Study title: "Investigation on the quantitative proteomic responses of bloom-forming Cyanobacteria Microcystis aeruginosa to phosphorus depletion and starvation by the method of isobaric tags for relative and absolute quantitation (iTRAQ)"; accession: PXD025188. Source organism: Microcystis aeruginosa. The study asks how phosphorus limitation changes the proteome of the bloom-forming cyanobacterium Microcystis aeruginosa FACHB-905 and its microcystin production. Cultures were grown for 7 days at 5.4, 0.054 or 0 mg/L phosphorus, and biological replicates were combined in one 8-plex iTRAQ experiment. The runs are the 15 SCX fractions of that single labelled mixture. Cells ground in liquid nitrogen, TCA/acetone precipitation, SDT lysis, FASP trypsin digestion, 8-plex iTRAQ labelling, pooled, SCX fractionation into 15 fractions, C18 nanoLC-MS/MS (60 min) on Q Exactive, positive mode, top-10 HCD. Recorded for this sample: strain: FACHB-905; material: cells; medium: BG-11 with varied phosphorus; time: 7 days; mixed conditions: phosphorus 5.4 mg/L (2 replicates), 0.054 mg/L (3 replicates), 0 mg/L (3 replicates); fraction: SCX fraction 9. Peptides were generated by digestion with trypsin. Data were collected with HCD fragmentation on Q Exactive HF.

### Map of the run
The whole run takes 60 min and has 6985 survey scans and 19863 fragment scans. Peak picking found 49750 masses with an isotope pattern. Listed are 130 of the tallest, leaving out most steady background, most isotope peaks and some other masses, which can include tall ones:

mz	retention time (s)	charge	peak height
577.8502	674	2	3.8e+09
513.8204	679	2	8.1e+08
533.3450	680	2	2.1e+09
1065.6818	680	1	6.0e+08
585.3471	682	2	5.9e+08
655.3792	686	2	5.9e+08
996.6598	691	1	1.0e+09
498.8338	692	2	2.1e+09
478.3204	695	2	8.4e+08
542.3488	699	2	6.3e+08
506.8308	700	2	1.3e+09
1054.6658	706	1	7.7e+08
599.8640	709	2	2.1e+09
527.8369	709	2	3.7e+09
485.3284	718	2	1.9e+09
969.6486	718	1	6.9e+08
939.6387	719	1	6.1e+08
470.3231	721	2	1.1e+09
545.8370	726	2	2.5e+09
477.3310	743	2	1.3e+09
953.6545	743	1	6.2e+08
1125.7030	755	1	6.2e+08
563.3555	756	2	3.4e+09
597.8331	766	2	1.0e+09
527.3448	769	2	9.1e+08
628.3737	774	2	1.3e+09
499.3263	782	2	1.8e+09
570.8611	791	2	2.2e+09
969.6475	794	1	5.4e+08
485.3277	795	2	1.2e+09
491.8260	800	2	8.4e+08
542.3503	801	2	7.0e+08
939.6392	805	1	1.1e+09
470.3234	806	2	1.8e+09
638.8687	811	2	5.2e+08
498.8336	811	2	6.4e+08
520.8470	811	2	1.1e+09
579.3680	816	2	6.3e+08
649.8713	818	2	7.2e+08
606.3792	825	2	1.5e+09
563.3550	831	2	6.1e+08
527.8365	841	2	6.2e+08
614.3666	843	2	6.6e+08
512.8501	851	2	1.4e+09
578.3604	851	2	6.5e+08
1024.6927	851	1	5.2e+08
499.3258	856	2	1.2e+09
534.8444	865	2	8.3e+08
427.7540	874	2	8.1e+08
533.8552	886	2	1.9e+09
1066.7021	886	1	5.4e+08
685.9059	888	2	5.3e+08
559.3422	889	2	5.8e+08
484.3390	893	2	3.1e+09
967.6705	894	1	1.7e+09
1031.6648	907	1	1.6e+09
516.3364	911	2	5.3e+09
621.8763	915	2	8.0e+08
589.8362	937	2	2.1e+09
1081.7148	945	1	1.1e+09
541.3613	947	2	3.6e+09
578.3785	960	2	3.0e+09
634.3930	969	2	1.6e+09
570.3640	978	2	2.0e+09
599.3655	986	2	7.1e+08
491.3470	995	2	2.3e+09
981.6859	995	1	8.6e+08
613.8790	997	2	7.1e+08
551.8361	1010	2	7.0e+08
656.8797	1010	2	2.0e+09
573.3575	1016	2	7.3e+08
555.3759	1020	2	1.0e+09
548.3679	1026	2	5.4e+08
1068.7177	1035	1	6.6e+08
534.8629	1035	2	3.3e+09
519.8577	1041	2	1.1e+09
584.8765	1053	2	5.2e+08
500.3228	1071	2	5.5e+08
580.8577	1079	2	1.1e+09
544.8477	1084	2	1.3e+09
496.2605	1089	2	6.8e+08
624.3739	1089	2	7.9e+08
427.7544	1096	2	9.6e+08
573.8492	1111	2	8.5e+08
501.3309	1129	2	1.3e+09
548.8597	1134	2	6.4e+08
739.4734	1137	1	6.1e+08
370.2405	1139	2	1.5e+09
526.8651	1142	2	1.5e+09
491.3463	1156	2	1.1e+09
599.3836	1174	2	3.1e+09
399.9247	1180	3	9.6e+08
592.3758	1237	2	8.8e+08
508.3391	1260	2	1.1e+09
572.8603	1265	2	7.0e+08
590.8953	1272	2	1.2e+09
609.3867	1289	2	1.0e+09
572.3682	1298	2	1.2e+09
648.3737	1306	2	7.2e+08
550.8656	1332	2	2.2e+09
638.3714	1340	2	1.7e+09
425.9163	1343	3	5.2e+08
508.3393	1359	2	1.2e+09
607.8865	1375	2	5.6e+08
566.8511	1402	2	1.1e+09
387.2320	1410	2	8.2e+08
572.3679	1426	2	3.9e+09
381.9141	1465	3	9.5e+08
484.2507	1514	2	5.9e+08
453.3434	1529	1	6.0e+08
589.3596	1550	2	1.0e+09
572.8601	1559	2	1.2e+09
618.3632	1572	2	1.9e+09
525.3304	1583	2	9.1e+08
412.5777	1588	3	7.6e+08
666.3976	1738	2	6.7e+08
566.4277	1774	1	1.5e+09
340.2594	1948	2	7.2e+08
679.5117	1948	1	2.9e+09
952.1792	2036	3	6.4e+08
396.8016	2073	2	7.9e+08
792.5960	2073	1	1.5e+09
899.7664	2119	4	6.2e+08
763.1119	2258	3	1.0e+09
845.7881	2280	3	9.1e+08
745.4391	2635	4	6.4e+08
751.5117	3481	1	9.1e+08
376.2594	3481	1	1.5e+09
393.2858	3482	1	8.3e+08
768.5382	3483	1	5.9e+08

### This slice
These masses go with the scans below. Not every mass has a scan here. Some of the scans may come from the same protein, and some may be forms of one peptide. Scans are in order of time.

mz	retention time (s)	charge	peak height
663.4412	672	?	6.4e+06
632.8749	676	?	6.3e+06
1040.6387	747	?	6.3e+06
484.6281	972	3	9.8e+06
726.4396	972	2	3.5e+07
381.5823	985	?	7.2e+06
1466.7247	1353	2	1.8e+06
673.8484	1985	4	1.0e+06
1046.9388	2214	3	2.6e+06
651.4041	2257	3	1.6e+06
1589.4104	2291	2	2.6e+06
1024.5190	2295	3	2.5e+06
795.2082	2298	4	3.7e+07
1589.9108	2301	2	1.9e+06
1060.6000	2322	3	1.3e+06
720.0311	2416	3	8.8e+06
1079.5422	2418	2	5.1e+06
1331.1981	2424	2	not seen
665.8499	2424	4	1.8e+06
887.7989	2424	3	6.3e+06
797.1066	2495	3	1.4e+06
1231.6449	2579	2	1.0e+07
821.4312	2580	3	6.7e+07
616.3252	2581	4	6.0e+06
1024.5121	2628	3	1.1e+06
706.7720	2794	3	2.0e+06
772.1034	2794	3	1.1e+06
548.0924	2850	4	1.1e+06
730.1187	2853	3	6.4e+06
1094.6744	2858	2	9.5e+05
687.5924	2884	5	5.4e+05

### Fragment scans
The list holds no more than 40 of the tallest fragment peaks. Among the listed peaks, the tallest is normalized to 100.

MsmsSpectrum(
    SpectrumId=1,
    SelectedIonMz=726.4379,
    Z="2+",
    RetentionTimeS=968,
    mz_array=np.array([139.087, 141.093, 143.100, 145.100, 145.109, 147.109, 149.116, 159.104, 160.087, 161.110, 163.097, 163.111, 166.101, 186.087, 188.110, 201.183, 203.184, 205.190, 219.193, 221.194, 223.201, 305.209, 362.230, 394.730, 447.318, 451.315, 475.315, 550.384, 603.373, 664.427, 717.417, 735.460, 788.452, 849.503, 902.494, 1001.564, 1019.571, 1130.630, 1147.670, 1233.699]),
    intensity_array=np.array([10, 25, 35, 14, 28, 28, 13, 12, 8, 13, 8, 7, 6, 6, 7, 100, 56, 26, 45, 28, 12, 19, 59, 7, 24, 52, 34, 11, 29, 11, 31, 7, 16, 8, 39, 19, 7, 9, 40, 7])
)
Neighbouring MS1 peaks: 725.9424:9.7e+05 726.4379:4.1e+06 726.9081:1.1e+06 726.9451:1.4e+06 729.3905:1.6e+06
What each peak is: 451.32 is y1, 550.38 is y2, 664.43 is y3, 735.46 is y4, 849.50 is y5, 362.23 is b1, 475.32 is b2, 603.37 is b3, 717.42 is b4, 788.45 is b5, 902.49 is b6, 1001.56 is b7, 447.32 is a2, 305.21 is intact tag
What it could be:
* [+304.2054]-GLQNANVK[+304.2054] - 0.99
From: DUF1257 domain-containing protein (MAE_26790, B0JIK3)

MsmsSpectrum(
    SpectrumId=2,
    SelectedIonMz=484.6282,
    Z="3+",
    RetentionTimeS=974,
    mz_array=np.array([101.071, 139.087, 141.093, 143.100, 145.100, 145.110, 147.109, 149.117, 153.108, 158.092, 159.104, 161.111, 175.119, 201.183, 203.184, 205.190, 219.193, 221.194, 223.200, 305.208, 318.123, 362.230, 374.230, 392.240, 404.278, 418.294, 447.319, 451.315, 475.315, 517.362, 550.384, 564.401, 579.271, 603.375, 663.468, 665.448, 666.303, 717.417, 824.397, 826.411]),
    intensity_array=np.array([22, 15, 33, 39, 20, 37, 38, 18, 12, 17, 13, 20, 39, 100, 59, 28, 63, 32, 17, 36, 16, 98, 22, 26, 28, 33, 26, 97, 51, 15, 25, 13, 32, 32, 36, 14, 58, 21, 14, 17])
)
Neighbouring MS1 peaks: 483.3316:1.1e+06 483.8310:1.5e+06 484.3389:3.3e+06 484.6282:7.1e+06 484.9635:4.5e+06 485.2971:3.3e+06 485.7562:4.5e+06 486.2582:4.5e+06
The same neutral mass as scan 1, in a different charge state and at about the same time. Recurring here: scan 1's b1, b2, b3, b4, y1 and y2.
What each peak is: 451.32 is y1, 550.38 is y2, 362.23 is b1, 475.32 is b2, 603.38 is b3, 717.42 is b4, 447.32 is a2, 101.07 is imm. Q, 305.21 is intact tag
What it could be:
* [+304.2054]-GLQNANVK[+304.2054] - 0.99
From: DUF1257 domain-containing protein (MAE_26790, B0JIK3)

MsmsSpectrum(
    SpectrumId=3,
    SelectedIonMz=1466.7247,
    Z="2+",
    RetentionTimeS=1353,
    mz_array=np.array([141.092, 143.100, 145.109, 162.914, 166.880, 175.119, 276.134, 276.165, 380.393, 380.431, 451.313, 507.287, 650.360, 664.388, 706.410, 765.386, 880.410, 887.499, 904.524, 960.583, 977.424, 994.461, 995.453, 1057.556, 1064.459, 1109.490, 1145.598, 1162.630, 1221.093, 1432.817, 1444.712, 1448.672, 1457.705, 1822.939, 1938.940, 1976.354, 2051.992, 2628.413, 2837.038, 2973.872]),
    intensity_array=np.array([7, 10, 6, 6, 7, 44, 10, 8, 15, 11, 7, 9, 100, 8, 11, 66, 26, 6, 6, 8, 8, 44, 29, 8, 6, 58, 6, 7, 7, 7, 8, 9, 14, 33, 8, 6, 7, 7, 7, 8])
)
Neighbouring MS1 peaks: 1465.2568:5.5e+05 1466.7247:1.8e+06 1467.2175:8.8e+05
What each peak is: 175.12 is y1, 276.17 is y2, 650.36 is y5, 765.39 is y6, 880.41 is y7, 994.46 is y8, 1109.49 is y9, 706.41 is b4, 904.52 is b6, 1822.94 is b15, 2051.99 is b17, 977.42 is y8-NH3, 887.50 is b6-NH3, 1457.71 is prec-NH3++, 276.13 is int. FQ
What it could be:
* [+304.2054]-GSTRPTPPPPVSQTDN[+0.9840]NDDFQVTR via the M+1 peak - 0.75
* [+304.2054]-GSTRPTPPPPVSQTDNN[+0.9840]DDFQVTR via the M+1 peak - 0.15
From: N-acetylmuramoyl-L-alanine amidase (MAE_55580, B0JGW4)

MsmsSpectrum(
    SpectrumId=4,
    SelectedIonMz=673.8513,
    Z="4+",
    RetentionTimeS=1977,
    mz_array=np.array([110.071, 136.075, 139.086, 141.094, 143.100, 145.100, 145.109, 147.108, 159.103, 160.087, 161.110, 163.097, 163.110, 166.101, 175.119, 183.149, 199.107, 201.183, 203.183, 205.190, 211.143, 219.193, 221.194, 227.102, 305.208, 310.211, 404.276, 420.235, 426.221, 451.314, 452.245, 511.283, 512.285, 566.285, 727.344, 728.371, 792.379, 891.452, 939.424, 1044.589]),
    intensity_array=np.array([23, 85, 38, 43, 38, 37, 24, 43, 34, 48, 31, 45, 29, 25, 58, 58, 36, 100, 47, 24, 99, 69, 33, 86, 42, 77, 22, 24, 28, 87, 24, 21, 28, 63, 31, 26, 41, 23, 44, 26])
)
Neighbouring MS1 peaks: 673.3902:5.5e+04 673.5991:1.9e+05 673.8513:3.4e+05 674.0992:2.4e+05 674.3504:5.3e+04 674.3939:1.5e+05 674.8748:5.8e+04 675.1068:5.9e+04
What each peak is: 175.12 is y1, 426.22 is y3, 727.34 is y6, 939.42 is y8, 452.25 is b1, 566.29 is b2, 792.38 is b4, 891.45 is b5, 110.07 is imm. H
What it could be:
* [+304.2054]-M[+15.9949]NPEVPLVVPEINPDSVDNHR via the M+1 peak - 0.85
From: Aspartate-semialdehyde dehydrogenase (asd, B0JL92)

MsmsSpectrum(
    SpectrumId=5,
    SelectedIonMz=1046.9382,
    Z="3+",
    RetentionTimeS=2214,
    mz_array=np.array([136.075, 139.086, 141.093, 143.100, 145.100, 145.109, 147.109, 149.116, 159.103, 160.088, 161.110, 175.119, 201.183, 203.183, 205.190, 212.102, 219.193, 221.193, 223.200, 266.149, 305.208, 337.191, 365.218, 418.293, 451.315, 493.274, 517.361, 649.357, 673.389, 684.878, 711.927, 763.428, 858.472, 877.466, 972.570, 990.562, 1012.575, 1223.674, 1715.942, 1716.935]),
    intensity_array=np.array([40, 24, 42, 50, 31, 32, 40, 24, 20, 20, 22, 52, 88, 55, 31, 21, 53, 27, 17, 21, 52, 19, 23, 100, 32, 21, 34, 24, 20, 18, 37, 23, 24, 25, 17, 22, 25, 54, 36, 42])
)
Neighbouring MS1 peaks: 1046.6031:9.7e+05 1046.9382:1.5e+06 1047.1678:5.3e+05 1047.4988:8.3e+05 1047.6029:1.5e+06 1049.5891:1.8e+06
What each peak is: 175.12 is y1, 1012.58 is y9, 1223.67 is y11, 1715.94 is y16, 858.47 is y16++, 418.29 is b1, 517.36 is b2, 763.43 is b4, 877.47 is b5, 990.56 is b6, 711.93 is b7++, 266.15 is int. PPA, 365.22 is int. PPAV, 493.27 is int. PPAVQ, 1716.94 is y16 iso1
What it could be:
* [+304.2054]-LVMDNLK[+304.2054]PPAVQPNPNLALLSER via the M+1 peak - 0.90
From: Two-component response regulator (MAE_19750, B0JXH0)

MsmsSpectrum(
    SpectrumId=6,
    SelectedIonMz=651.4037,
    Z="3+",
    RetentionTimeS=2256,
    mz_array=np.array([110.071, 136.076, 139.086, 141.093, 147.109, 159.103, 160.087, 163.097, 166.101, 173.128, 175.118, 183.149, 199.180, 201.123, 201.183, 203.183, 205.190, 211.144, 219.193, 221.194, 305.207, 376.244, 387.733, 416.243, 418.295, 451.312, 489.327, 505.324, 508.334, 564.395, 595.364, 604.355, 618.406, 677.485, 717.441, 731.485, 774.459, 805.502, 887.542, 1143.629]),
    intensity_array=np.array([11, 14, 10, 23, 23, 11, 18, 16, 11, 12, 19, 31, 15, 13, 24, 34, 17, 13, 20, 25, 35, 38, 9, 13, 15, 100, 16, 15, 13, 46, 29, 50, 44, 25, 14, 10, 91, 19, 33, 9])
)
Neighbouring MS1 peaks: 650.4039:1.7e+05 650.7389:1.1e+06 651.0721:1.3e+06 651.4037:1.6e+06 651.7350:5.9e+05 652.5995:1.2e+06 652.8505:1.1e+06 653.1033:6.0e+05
What each peak is: 451.31 is y1, 508.33 is y2, 595.36 is y3, 805.50 is y5, 505.32 is b2, 618.41 is b3, 731.49 is b4, 887.54 is b6-H2O, 305.21 is intact tag
What it could be:
* [+304.2054]-SILISSLEPLSGK[+304.2054] - 0.99
From: DRTGG domain-containing protein (MAE_14440, B0JU78)

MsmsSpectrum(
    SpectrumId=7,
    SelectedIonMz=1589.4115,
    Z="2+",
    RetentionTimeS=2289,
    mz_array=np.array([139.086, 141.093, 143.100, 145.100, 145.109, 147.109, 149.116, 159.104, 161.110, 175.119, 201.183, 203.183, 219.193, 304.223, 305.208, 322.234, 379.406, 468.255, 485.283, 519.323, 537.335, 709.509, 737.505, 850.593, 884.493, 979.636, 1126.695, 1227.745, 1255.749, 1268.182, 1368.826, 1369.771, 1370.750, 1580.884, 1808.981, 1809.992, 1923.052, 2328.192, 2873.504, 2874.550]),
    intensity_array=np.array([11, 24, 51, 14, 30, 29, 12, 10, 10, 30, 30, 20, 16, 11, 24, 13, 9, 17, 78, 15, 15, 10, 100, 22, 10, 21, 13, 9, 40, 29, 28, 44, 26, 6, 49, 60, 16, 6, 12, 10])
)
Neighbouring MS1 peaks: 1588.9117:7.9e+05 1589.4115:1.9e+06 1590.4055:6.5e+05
What each peak is: 175.12 is y1, 485.28 is y4, 884.49 is y8, 1808.98 is y18, 737.51 is b1, 850.59 is b2, 979.64 is b3, 1126.70 is b4, 1255.75 is b5, 1368.83 is b6, 468.26 is y4-NH3, 709.51 is a1, 1227.75 is a5, 1809.99 is y18 iso1
What it could be:
* [+304.2054]-K[+304.2054]IEFELPGATLPSSLTGQTIPVNR via the M+1 peak - 0.85
From: N-acetylmuramoyl-L-alanine amidase (MAE_55580, B0JGW4)

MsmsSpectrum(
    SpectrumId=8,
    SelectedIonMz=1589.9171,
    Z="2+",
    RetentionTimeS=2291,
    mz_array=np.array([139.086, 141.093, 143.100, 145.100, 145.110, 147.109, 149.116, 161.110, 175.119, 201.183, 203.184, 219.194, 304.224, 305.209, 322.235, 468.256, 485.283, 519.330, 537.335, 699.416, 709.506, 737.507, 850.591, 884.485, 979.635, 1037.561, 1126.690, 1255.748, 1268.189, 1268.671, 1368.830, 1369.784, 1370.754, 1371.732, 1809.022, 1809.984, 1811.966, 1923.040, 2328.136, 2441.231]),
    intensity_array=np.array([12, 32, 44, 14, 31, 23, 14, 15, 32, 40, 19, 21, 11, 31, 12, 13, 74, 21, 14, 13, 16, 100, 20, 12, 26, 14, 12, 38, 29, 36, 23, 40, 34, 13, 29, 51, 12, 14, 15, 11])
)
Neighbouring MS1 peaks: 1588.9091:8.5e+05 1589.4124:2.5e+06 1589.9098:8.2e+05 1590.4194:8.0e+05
What each peak is: 175.12 is y1, 485.28 is y4, 699.42 is y6, 884.49 is y8, 1809.02 is y18, 737.51 is b1, 850.59 is b2, 979.64 is b3, 1126.69 is b4, 1255.75 is b5, 1368.83 is b6, 468.26 is y4-NH3, 709.51 is a1, 305.21 is intact tag
What it could be:
* [+304.2054]-K[+304.2054]IEFELPGATLPSSLTGQTIPVNR via the M+2 peak - 0.45
* [+304.2054]-K[+304.2054]IEFELPGATLPSSLTGQ[+0.9840]TIPVNR via the M+1 peak - 0.45
Either deamidation, or the instrument picked a heavier isotope.
From: N-acetylmuramoyl-L-alanine amidase (MAE_55580, B0JGW4)

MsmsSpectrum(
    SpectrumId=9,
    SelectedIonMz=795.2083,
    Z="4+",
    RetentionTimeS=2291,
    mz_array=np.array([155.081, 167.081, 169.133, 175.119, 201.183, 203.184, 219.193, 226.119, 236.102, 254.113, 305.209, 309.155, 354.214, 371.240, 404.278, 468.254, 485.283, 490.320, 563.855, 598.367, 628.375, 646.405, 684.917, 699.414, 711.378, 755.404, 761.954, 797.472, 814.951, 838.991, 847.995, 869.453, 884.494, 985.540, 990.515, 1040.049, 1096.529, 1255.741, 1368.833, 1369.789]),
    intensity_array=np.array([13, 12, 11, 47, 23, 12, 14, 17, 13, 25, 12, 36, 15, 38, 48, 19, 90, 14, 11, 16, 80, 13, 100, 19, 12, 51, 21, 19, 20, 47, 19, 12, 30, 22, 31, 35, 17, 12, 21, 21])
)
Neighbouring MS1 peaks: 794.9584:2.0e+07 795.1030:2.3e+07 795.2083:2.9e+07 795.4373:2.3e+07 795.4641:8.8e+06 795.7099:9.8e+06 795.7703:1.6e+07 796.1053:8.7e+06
What each peak is: 175.12 is y1, 485.28 is y4, 598.37 is y5, 699.41 is y6, 884.49 is y8, 985.54 is y9, 490.32 is b3++, 563.86 is b4++, 1255.74 is b5, 628.38 is b5++, 1368.83 is b6, 684.92 is b6++, 761.95 is b8++, 797.47 is b9++, 848.00 is b10++, 468.25 is y4-NH3, 838.99 is b10-H2O++, 155.08 is int. PG, 226.12 is int. PGA, 305.21 is intact tag
What it could be:
* [+304.2054]-K[+304.2054]IEFELPGATLPSSLTGQTIPVNR via the M+1 peak - 0.99
From: N-acetylmuramoyl-L-alanine amidase (MAE_55580, B0JGW4)

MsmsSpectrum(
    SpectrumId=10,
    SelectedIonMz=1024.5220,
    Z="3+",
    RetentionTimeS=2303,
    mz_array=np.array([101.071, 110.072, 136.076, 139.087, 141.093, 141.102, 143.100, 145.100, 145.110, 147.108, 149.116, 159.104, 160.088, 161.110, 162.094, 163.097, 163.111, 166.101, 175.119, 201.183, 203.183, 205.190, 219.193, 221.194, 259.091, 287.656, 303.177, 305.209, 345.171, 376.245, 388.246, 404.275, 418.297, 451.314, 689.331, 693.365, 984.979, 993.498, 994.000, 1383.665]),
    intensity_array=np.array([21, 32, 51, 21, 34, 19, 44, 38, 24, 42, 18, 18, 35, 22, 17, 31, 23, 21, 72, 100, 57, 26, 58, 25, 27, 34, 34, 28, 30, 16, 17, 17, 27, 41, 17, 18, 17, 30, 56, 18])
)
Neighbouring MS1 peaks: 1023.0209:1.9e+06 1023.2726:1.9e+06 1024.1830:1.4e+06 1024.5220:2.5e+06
What each peak is: 175.12 is y1, 994.00 is y17++, 693.37 is b4, 1383.67 is b22++, 984.98 is y17-H2O++, 101.07 is imm. Q, 136.08 is imm. Y
What it could be:
* [+304.2054]-TAESLYNELNQAGIETLLDDRDER via the M+2 peak - 0.35
* [+304.2054]-TAESLYN[+0.9840]ELNQAGIETLLDDRDER via the M+1 peak - 0.10
Either deamidation, or the instrument picked a heavier isotope.
From: Proline--tRNA ligase (proS, B0JTD7), if the peptide is right

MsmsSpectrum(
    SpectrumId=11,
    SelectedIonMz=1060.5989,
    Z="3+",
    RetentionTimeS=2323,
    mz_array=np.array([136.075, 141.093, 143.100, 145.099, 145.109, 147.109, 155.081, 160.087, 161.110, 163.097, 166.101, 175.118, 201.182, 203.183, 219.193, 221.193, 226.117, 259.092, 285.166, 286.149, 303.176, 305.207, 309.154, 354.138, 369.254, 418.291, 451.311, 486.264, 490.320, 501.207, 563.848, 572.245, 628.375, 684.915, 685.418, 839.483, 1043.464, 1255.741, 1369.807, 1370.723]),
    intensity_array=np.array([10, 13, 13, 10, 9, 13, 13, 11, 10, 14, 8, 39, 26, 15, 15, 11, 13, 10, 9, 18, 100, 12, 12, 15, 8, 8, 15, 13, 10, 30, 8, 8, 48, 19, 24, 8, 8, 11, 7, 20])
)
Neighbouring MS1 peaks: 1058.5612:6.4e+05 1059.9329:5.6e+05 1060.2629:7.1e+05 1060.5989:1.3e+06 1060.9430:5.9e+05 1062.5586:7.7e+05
What each peak is: 175.12 is y1, 486.26 is y4, 1370.72 is y13, 369.25 is b1++, 490.32 is b3++, 563.85 is b4++, 1255.74 is b5, 628.38 is b5++, 684.92 is b6++, 839.48 is b10-NH3++, 226.12 is int. PGA, 685.42 is b6++ iso1
What it could be:
* [+304.2054]-K[+304.2054]IEFELPGATLPSSLTGQTIPVN[+0.9840]R via the M+2 peak - 0.65
From: N-acetylmuramoyl-L-alanine amidase (MAE_55580, B0JGW4), if the peptide is right

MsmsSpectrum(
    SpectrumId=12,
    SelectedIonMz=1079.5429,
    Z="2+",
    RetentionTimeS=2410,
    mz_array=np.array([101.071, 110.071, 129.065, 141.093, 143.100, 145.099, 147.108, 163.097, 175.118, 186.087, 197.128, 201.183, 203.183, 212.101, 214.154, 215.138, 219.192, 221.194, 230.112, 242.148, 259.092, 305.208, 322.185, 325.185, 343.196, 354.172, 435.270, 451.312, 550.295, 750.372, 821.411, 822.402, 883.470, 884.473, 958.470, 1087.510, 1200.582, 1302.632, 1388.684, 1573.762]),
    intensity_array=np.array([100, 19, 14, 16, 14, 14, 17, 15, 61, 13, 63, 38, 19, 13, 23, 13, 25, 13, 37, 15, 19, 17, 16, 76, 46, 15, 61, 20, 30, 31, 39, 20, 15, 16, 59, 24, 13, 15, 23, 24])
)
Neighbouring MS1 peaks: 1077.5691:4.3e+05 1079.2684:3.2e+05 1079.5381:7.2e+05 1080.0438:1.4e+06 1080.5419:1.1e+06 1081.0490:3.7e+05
What each peak is: 175.12 is y1, 322.19 is y2, 435.27 is y3, 550.30 is y4, 750.37 is y6, 821.41 is y7, 1087.51 is y9, 1200.58 is y10, 1388.68 is y12, 1573.76 is y14, 215.14 is b2, 343.20 is b3, 958.47 is b9, 197.13 is b2-H2O, 325.19 is b3-H2O, 186.09 is int. GQ, 212.10 is int. TQ-H2O, 214.15 is int. QL-CO, 230.11 is int. TQ, 242.15 is int. QL, 101.07 is imm. Q, 110.07 is imm. H
What it could be:
* LTQLEGQSTLEHAAEDIFR - 0.99
From: Transaldolase (tal, B0JSK1)

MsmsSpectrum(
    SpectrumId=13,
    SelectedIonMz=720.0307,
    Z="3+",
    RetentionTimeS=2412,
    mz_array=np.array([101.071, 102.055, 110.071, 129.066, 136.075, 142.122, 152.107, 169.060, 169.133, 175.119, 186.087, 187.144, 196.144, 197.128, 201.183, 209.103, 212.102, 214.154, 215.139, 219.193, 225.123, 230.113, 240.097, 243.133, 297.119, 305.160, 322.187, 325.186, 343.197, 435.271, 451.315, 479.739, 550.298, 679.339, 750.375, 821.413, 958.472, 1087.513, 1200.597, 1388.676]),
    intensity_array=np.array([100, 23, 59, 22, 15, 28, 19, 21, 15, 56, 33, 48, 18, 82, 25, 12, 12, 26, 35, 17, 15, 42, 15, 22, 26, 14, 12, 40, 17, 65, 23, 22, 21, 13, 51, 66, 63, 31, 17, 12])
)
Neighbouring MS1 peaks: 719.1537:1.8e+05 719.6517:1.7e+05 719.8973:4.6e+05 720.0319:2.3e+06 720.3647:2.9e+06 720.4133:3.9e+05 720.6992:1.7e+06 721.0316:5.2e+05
Same neutral mass as scan 12, in a different charge state and at about the same time. The peaks in common include scan 12's y1, y2, y3, y4, y6, y7, y9 and y12.
What each peak is: 175.12 is y1, 322.19 is y2, 435.27 is y3, 550.30 is y4, 679.34 is y5, 750.38 is y6, 821.41 is y7, 479.74 is y8++, 1087.51 is y9, 1388.68 is y12, 215.14 is b2, 343.20 is b3, 1200.60 is b11, 305.16 is y2-NH3, 197.13 is b2-H2O, 325.19 is b3-H2O, 187.14 is a2, 186.09 is int. GQ, 209.10 is int. HA, 212.10 is int. TQ-H2O, 225.12 is int. LE-H2O, 230.11 is int. TQ, 243.13 is int. LE, 101.07 is imm. Q, 102.06 is imm. E, 110.07 is imm. H
What it could be:
* LTQLEGQSTLEHAAEDIFR - 0.99
From: Transaldolase (tal, B0JSK1)

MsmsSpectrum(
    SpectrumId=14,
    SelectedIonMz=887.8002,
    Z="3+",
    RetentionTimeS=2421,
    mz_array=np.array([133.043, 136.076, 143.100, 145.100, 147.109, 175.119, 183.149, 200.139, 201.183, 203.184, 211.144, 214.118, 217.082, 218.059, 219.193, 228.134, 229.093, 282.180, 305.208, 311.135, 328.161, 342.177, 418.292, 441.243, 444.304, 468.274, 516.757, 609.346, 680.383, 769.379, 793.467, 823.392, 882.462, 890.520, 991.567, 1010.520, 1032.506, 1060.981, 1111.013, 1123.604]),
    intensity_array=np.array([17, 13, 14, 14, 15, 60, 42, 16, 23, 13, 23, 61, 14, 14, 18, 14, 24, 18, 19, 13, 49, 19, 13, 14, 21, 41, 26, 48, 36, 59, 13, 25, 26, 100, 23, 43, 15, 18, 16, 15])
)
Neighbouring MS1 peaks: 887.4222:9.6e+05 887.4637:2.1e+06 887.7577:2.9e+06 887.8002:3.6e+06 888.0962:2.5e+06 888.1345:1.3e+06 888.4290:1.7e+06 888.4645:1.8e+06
What each peak is: 175.12 is y1, 609.35 is y5, 680.38 is y6, 793.47 is y7, 890.52 is y8, 991.57 is y9, 468.27 is b1, 769.38 is b3, 882.46 is b4, 1010.52 is b5, 1123.60 is b6, 183.15 is int. PI-CO, 211.14 is int. PI, 217.08 is int. DT, 218.06 is int. GC[+57.0215], 282.18 is int. PIA, 133.04 is imm. C(cam), 136.08 is imm. Y
What it could be:
* [+304.2054]-YWDLQLGC[+57.0215]DTLTPIAPISHR via the M+1 peak - 0.99
From: Sulfolipid biosynthesis protein (MAE_49250, B0JW04)

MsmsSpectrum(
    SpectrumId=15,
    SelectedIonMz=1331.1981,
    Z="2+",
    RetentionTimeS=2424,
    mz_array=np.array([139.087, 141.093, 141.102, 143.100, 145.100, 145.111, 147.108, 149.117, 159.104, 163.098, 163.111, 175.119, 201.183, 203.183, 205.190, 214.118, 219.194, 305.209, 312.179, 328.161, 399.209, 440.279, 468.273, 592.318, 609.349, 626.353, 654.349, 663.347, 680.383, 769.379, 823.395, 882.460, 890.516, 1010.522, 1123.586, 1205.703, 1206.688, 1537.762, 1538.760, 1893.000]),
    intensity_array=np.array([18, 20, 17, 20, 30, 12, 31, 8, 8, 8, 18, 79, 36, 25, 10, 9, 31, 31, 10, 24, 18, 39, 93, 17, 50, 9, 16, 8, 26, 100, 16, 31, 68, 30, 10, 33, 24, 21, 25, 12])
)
What each peak is: 175.12 is y1, 312.18 is y2, 399.21 is y3, 609.35 is y5, 680.38 is y6, 890.52 is y8, 1205.70 is y11, 1537.76 is y14, 468.27 is b1, 654.35 is b2, 769.38 is b3, 882.46 is b4, 1010.52 is b5, 592.32 is y5-NH3, 663.35 is y6-NH3, 440.28 is a1, 626.35 is a2, 1538.76 is y14 iso1
What it could be:
* [+304.2054]-YWDLQLGC[+57.0215]DTLTPIAPISHR via the M+1 peak - 0.99
From: Sulfolipid biosynthesis protein (MAE_49250, B0JW04)

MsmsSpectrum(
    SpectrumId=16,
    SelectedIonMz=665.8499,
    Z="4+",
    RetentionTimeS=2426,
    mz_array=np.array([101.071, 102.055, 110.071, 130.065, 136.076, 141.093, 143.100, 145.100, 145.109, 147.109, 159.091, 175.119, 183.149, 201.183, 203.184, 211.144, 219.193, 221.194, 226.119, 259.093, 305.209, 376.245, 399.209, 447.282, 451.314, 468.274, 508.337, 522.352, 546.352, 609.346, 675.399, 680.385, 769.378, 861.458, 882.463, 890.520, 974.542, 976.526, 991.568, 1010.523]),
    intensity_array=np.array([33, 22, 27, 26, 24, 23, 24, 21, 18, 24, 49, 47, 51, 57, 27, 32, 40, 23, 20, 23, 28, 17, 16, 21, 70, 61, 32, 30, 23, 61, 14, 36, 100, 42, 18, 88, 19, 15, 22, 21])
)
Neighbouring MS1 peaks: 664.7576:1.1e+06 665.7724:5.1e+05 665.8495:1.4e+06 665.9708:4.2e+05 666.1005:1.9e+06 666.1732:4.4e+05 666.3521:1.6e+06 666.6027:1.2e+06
What each peak is: 175.12 is y1, 399.21 is y3, 609.35 is y5, 680.39 is y6, 890.52 is y8, 991.57 is y9, 468.27 is b1, 769.38 is b3, 882.46 is b4, 1010.52 is b5, 974.54 is y9-NH3, 183.15 is int. PI-CO, 211.14 is int. PI, 101.07 is imm. Q, 110.07 is imm. H, 136.08 is imm. Y, 159.09 is imm. W
What it could be:
* [+304.2054]-YWDLQLGC[+57.0215]DTLTPIAPISHR - 0.99
From: Sulfolipid biosynthesis protein (MAE_49250, B0JW04)

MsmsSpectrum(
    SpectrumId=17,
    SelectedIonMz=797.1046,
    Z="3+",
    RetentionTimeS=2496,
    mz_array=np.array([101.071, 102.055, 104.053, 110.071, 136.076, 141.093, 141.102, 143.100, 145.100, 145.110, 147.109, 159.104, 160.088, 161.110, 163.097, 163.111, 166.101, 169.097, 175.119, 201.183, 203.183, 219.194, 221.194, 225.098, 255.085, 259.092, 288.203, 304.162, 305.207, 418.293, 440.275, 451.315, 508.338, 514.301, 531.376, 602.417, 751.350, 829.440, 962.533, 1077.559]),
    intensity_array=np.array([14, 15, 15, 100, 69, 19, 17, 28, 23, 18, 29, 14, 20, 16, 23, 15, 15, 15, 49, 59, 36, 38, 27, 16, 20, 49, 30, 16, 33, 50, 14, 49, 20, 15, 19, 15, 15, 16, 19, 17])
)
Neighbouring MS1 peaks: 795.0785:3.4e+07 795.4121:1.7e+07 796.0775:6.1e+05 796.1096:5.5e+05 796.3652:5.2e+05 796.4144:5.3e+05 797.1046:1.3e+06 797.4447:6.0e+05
What each peak is: 175.12 is y1, 288.20 is y2, 514.30 is y4, 962.53 is y8, 1077.56 is y9, 418.29 is b1, 531.38 is b2, 602.42 is b3, 102.06 is imm. E, 110.07 is imm. H, 136.08 is imm. Y
What it could be:
* [+304.2054]-LLAAVDSHTVDYTALPELR via the M+1 peak - 0.85
From: Putative restriction endonuclease domain-containing protein (MAE_13510, B0JTY5)

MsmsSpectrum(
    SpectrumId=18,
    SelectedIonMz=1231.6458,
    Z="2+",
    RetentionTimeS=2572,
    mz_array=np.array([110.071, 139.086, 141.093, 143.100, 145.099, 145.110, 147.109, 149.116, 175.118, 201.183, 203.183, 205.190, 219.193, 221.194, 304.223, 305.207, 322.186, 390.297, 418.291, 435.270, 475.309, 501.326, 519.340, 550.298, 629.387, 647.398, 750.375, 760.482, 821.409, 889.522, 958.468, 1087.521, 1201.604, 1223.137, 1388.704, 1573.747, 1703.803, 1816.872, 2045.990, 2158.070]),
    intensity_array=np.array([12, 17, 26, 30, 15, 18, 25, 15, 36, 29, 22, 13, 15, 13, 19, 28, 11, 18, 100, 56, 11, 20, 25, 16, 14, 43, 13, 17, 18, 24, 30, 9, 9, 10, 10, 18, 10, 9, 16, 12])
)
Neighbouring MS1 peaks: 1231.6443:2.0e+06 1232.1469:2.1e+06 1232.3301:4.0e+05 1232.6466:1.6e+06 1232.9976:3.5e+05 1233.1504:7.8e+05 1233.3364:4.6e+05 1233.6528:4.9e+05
Relative to scan 12, this peptide measures about 304.21 Da heavier. Recurring here: that scan's y1, y2, y3, y4, y6, y7, y9 and y14. Moved by the same mass: that scan's b2 to 519.34, b3 to 647.40.
What each peak is: 175.12 is y1, 322.19 is y2, 435.27 is y3, 550.30 is y4, 750.38 is y6, 821.41 is y7, 958.47 is y8, 1087.52 is y9, 1573.75 is y14, 418.29 is b1, 519.34 is b2, 647.40 is b3, 760.48 is b4, 889.52 is b5, 501.33 is b2-H2O, 629.39 is b3-H2O, 390.30 is a1, 1223.14 is prec-NH3++, 110.07 is imm. H
What it could be:
* [+304.2054]-LTQLEGQSTLEHAAEDIFR - 0.99
From: Transaldolase (tal, B0JSK1)

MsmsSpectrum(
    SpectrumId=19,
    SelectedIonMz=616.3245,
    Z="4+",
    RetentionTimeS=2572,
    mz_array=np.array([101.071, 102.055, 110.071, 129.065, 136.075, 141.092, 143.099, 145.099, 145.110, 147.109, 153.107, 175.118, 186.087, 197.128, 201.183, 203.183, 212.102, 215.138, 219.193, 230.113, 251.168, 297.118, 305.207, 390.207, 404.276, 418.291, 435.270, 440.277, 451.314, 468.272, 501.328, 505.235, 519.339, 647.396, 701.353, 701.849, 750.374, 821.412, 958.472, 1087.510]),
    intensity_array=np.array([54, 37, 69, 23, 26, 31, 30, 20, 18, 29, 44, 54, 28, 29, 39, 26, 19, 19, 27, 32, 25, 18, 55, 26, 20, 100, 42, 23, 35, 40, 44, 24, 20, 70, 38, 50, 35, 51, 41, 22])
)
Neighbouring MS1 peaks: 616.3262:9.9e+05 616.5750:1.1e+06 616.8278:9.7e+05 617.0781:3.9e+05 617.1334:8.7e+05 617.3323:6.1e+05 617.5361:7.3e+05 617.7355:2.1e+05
The same neutral mass as scan 18, at another charge and at about the same time. Shared peaks include that scan's b2, b3, y1, y3, y6, y7, y8 and y9.
What each peak is: 175.12 is y1, 435.27 is y3, 750.37 is y6, 821.41 is y7, 958.47 is y8, 1087.51 is y9, 418.29 is b1, 519.34 is b2, 647.40 is b3, 501.33 is b2-H2O, 101.07 is imm. Q, 102.06 is imm. E, 110.07 is imm. H
What it could be:
* [+304.2054]-LTQLEGQSTLEHAAEDIFR - 0.99
From: Transaldolase (tal, B0JSK1)

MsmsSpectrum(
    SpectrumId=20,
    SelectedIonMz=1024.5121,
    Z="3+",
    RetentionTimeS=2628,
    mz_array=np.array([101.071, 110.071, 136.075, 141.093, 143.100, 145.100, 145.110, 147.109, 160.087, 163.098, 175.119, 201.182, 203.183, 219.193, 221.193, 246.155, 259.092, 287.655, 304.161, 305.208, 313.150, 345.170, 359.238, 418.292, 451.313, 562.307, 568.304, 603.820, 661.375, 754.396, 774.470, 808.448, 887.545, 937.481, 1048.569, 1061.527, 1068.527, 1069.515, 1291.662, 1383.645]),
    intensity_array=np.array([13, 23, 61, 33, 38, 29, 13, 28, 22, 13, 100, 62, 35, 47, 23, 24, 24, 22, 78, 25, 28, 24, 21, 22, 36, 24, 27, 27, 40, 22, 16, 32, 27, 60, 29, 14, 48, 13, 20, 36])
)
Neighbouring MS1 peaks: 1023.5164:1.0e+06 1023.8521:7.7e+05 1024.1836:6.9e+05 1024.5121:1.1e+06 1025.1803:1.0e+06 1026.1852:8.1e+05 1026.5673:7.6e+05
What each peak is: 175.12 is y1, 304.16 is y2, 101.07 is imm. Q, 136.08 is imm. Y
What it could be:
* [+304.2054]-TAESLYNELNQAGIETLLDDRDER via the M+2 peak - 0.40
* [+304.2054]-TAESLYNELN[+0.9840]QAGIETLLDDRDER via the M+1 peak - 0.10
* [+304.2054]-TAESLYN[+0.9840]ELNQAGIETLLDDRDER via the M+1 peak - 0.10
Either deamidation, or the instrument picked a heavier isotope.
From: Proline--tRNA ligase (proS, B0JTD7), if the peptide is right

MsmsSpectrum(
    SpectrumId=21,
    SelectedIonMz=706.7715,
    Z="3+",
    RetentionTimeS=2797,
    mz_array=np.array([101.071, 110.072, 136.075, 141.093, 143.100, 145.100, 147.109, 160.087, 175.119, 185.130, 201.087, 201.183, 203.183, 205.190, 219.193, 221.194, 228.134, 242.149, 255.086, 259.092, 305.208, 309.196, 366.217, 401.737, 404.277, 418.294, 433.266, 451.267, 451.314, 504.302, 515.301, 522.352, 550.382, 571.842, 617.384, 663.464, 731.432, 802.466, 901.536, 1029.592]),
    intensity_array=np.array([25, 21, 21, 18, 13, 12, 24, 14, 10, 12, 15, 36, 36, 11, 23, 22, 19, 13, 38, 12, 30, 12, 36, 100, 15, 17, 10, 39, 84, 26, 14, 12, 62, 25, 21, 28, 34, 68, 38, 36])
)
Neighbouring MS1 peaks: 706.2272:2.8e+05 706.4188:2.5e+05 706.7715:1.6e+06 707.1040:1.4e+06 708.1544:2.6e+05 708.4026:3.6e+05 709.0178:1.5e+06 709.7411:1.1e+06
What each peak is: 451.31 is y1, 550.38 is y2, 663.46 is y3, 433.27 is b2, 504.30 is b3, 617.38 is b4, 731.43 is b5, 802.47 is b6, 901.54 is b7, 1029.59 is b8, 101.07 is imm. Q, 305.21 is intact tag
What it could be:
* [+304.2054]-GAALNAVQIAELLVK[+304.2054] - 0.99
From: Aspartate-semialdehyde dehydrogenase (asd, B0JL92)

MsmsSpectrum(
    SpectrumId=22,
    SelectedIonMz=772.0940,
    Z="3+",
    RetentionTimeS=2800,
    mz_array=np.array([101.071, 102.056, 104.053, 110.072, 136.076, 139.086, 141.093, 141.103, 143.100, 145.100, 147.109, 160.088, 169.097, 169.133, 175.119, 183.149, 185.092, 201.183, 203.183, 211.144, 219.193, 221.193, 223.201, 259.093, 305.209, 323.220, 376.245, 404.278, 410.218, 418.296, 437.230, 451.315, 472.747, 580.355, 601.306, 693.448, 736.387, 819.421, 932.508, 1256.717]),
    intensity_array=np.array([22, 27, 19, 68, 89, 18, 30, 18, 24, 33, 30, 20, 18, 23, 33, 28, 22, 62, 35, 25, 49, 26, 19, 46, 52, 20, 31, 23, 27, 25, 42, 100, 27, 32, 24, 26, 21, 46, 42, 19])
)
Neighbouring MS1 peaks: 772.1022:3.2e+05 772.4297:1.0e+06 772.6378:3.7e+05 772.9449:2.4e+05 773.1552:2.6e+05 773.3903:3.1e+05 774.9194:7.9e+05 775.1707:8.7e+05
What each peak is: 451.32 is y1, 580.36 is y2, 693.45 is y3, 376.25 is b1, 819.42 is b4, 932.51 is b5, 101.07 is imm. Q, 102.06 is imm. E, 305.21 is intact tag
What it could be:
* [+304.2054]-AWQELISSATTELEK[+304.2054] - 0.90
From: Uncharacterized protein (MAE_51710, B0JXA6)

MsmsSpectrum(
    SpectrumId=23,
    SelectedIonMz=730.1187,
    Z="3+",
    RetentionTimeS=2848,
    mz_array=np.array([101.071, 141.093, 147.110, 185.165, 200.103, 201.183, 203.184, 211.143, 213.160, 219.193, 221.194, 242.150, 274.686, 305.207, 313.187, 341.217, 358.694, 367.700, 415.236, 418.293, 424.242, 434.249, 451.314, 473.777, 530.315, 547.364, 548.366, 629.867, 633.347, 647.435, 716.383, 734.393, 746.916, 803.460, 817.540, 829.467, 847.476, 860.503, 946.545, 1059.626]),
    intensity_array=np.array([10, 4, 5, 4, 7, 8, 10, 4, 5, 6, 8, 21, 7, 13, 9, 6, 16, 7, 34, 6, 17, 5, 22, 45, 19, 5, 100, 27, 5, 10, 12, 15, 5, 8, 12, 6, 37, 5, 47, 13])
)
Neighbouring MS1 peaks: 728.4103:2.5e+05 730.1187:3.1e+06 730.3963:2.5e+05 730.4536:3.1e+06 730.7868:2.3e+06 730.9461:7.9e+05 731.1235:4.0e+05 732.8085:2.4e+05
What each peak is: 451.31 is y1, 548.37 is y2, 274.69 is y2++, 647.44 is y3, 817.54 is y5, 434.25 is b1, 633.35 is b3, 734.39 is b4, 847.48 is b5, 946.55 is b6, 1059.63 is b7, 716.38 is b4-H2O, 829.47 is b5-H2O, 185.17 is int. IV-CO, 200.10 is int. QA, 213.16 is int. IV, 242.15 is int. LQ, 313.19 is int. LQA, 341.22 is int. VLQ, 101.07 is imm. Q, 305.21 is intact tag
What it could be:
* [+304.2054]-EQATIVLQALGLVPK[+304.2054] - 0.99
From: DUF541 domain-containing protein (MAE_62150, B0JL38)

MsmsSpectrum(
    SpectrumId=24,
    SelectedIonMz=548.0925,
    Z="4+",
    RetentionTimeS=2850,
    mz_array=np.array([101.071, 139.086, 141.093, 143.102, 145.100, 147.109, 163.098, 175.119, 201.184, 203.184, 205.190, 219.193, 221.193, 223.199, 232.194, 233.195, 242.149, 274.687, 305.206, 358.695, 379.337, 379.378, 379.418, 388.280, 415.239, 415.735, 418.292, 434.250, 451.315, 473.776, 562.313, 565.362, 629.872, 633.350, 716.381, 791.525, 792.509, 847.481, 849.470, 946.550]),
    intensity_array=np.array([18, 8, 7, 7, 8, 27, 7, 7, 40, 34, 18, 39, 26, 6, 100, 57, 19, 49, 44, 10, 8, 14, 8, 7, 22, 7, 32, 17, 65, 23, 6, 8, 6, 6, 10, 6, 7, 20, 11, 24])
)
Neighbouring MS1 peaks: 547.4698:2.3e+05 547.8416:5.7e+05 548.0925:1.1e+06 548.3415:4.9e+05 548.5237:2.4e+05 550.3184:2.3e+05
What each peak is: 451.32 is y1, 274.69 is y2++, 565.36 is y8++, 434.25 is b1, 562.31 is b2, 633.35 is b3, 847.48 is b5, 946.55 is b6, 716.38 is b4-H2O, 242.15 is int. ALG, 101.07 is imm. Q
What it could be:
* [+304.2054]-EQATIVLQALGLVPK[+304.2054] via the M+1 peak - 0.99
From: DUF541 domain-containing protein (MAE_62150, B0JL38)

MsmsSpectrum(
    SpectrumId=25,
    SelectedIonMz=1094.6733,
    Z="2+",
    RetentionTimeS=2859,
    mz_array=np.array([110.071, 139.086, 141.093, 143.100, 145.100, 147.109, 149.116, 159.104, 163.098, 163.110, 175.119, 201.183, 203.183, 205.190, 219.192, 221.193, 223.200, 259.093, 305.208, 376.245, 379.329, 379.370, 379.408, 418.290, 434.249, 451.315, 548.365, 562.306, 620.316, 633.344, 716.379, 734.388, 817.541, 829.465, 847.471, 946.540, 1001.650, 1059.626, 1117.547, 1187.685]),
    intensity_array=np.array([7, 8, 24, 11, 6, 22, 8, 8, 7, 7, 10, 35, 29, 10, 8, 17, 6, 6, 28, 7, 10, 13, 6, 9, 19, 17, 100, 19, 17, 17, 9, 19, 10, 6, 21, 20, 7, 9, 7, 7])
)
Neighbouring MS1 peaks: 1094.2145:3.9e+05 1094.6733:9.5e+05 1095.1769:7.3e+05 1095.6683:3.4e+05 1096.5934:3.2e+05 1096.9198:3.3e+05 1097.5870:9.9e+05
The same neutral mass as scan 23, at another charge and at about the same time. Shared peaks include that scan's b3, b4, b5, b6, b7, y1, y2 and y5.
What each peak is: 451.32 is y1, 548.37 is y2, 817.54 is y5, 1001.65 is y7, 434.25 is b1, 562.31 is b2, 633.34 is b3, 734.39 is b4, 847.47 is b5, 946.54 is b6, 1059.63 is b7, 1187.69 is b8, 716.38 is b4-H2O, 829.47 is b5-H2O, 305.21 is intact tag
What it could be:
* [+304.2054]-EQATIVLQALGLVPK[+304.2054] - 0.99
From: DUF541 domain-containing protein (MAE_62150, B0JL38)

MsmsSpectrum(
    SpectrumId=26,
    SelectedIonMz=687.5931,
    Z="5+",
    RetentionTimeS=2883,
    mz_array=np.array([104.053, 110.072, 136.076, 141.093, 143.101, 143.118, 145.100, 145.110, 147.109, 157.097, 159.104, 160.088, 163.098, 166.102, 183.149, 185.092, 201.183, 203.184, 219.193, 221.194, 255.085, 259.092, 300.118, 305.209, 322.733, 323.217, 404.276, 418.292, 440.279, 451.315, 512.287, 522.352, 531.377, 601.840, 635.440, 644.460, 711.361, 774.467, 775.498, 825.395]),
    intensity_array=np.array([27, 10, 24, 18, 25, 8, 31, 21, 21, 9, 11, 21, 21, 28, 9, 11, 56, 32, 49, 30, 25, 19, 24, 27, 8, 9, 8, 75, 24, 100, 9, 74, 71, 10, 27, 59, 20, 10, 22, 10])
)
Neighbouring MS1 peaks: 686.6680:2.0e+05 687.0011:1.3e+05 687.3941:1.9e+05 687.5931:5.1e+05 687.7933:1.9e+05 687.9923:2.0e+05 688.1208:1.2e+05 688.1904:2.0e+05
What each peak is: 451.32 is y1, 522.35 is y2, 635.44 is y3, 418.29 is b1, 531.38 is b2, 644.46 is b3, 775.50 is b4, 157.10 is int. PS-CO, 185.09 is int. PS, 300.12 is int. DPS, 104.05 is imm. M, 136.08 is imm. Y, 305.21 is intact tag
What it could be:
* [+304.2054]-LILMTDTAGILQN[+0.9840]YK[+304.2054]DPSTLLAK[+304.2054] via the M+1 peak - 0.45
* [+304.2054]-LILMTDTAGILQ[+0.9840]N[+0.9840]YK[+304.2054]DPSTLLAK[+304.2054] - 0.25
* [+304.2054]-LILMTDTAGILQ[+0.9840]NYK[+304.2054]DPSTLLAK[+304.2054] via the M+1 peak - 0.10
Either deamidation, or the instrument picked a heavier isotope.
From: Acetylglutamate kinase (argB, B0JHB1)

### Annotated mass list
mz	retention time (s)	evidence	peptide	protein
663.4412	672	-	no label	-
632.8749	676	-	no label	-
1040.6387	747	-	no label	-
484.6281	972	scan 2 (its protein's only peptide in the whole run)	[+304.2054]-GLQNANVK[+304.2054]	DUF1257 domain-containing protein (B0JIK3) (rests on one peptide)
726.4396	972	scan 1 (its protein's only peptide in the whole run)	[+304.2054]-GLQNANVK[+304.2054]	DUF1257 domain-containing protein (B0JIK3) (rests on one peptide)
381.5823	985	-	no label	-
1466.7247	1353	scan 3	[+304.2054]-GSTRPTPPPPVSQTDN[+0.9840]NDDFQVTR via the M+1 peak (uncertain)	N-acetylmuramoyl-L-alanine amidase (B0JGW4)
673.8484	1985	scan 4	[+304.2054]-M[+15.9949]NPEVPLVVPEINPDSVDNHR via the M+1 peak	asd
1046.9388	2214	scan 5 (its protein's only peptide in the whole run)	[+304.2054]-LVMDNLK[+304.2054]PPAVQPNPNLALLSER via the M+1 peak	Two-component response regulator (B0JXH0) (rests on one peptide)
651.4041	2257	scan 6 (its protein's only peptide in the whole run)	[+304.2054]-SILISSLEPLSGK[+304.2054]	DRTGG domain-containing protein (B0JU78) (rests on one peptide)
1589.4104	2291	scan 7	[+304.2054]-K[+304.2054]IEFELPGATLPSSLTGQTIPVNR via the M+1 peak	N-acetylmuramoyl-L-alanine amidase (B0JGW4)
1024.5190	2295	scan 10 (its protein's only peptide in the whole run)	[+304.2054]-TAESLYNELNQAGIETLLDDRDER via the M+2 peak (only a guess)	proS, if the peptide is right (rests on one peptide)
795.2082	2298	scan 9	[+304.2054]-K[+304.2054]IEFELPGATLPSSLTGQTIPVNR via the M+1 peak	N-acetylmuramoyl-L-alanine amidase (B0JGW4)
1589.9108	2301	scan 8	[+304.2054]-K[+304.2054]IEFELPGATLPSSLTGQTIPVNR via the M+2 peak (uncertain)	N-acetylmuramoyl-L-alanine amidase (B0JGW4)
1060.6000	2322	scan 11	[+304.2054]-K[+304.2054]IEFELPGATLPSSLTGQTIPVN[+0.9840]R via the M+2 peak (uncertain)	N-acetylmuramoyl-L-alanine amidase (B0JGW4), if the peptide is right
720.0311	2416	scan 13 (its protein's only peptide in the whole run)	LTQLEGQSTLEHAAEDIFR	tal (rests on one peptide)
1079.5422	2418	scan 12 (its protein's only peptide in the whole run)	LTQLEGQSTLEHAAEDIFR	tal (rests on one peptide)
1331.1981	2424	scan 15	[+304.2054]-YWDLQLGC[+57.0215]DTLTPIAPISHR via the M+1 peak	Sulfolipid biosynthesis protein (B0JW04)
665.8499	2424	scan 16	[+304.2054]-YWDLQLGC[+57.0215]DTLTPIAPISHR	Sulfolipid biosynthesis protein (B0JW04)
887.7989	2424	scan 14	[+304.2054]-YWDLQLGC[+57.0215]DTLTPIAPISHR via the M+1 peak	Sulfolipid biosynthesis protein (B0JW04)
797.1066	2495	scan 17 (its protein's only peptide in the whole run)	[+304.2054]-LLAAVDSHTVDYTALPELR via the M+1 peak	Putative restriction endonuclease domain-containing protein (B0JTY5) (rests on one peptide)
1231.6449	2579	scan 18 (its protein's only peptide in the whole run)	[+304.2054]-LTQLEGQSTLEHAAEDIFR	tal (rests on one peptide)
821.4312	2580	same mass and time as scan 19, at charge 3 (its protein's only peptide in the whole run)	[+304.2054]-LTQLEGQSTLEHAAEDIFR	tal (rests on one peptide)
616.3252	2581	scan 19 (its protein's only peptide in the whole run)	[+304.2054]-LTQLEGQSTLEHAAEDIFR	tal (rests on one peptide)
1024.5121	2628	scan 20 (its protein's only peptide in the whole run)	[+304.2054]-TAESLYNELNQAGIETLLDDRDER via the M+2 peak (only a guess)	proS, if the peptide is right (rests on one peptide)
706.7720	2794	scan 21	[+304.2054]-GAALNAVQIAELLVK[+304.2054]	asd
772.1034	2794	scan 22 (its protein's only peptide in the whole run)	[+304.2054]-AWQELISSATTELEK[+304.2054]	Uncharacterized protein (B0JXA6) (rests on one peptide)
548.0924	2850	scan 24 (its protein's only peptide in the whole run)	[+304.2054]-EQATIVLQALGLVPK[+304.2054] via the M+1 peak	DUF541 domain-containing protein (B0JL38) (rests on one peptide)
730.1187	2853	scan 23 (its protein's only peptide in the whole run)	[+304.2054]-EQATIVLQALGLVPK[+304.2054]	DUF541 domain-containing protein (B0JL38) (rests on one peptide)
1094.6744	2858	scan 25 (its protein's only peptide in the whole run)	[+304.2054]-EQATIVLQALGLVPK[+304.2054]	DUF541 domain-containing protein (B0JL38) (rests on one peptide)
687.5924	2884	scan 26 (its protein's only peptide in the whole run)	[+304.2054]-LILMTDTAGILQN[+0.9840]YK[+304.2054]DPSTLLAK[+304.2054] via the M+1 peak (uncertain)	argB (rests on one peptide)

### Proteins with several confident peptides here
- Scans 3, 7, 8 and 9: 2 peptides of N-acetylmuramoyl-L-alanine amidase (MAE_55580, B0JGW4). These scans cover residues 149-172 and 198-221 of its 632 residues. Scan 11 may belong here too.
- Scans 4 and 21: 2 peptides of Aspartate-semialdehyde dehydrogenase (asd, B0JL92). These scans cover residues 102-122 and 320-334 of its 345 residues.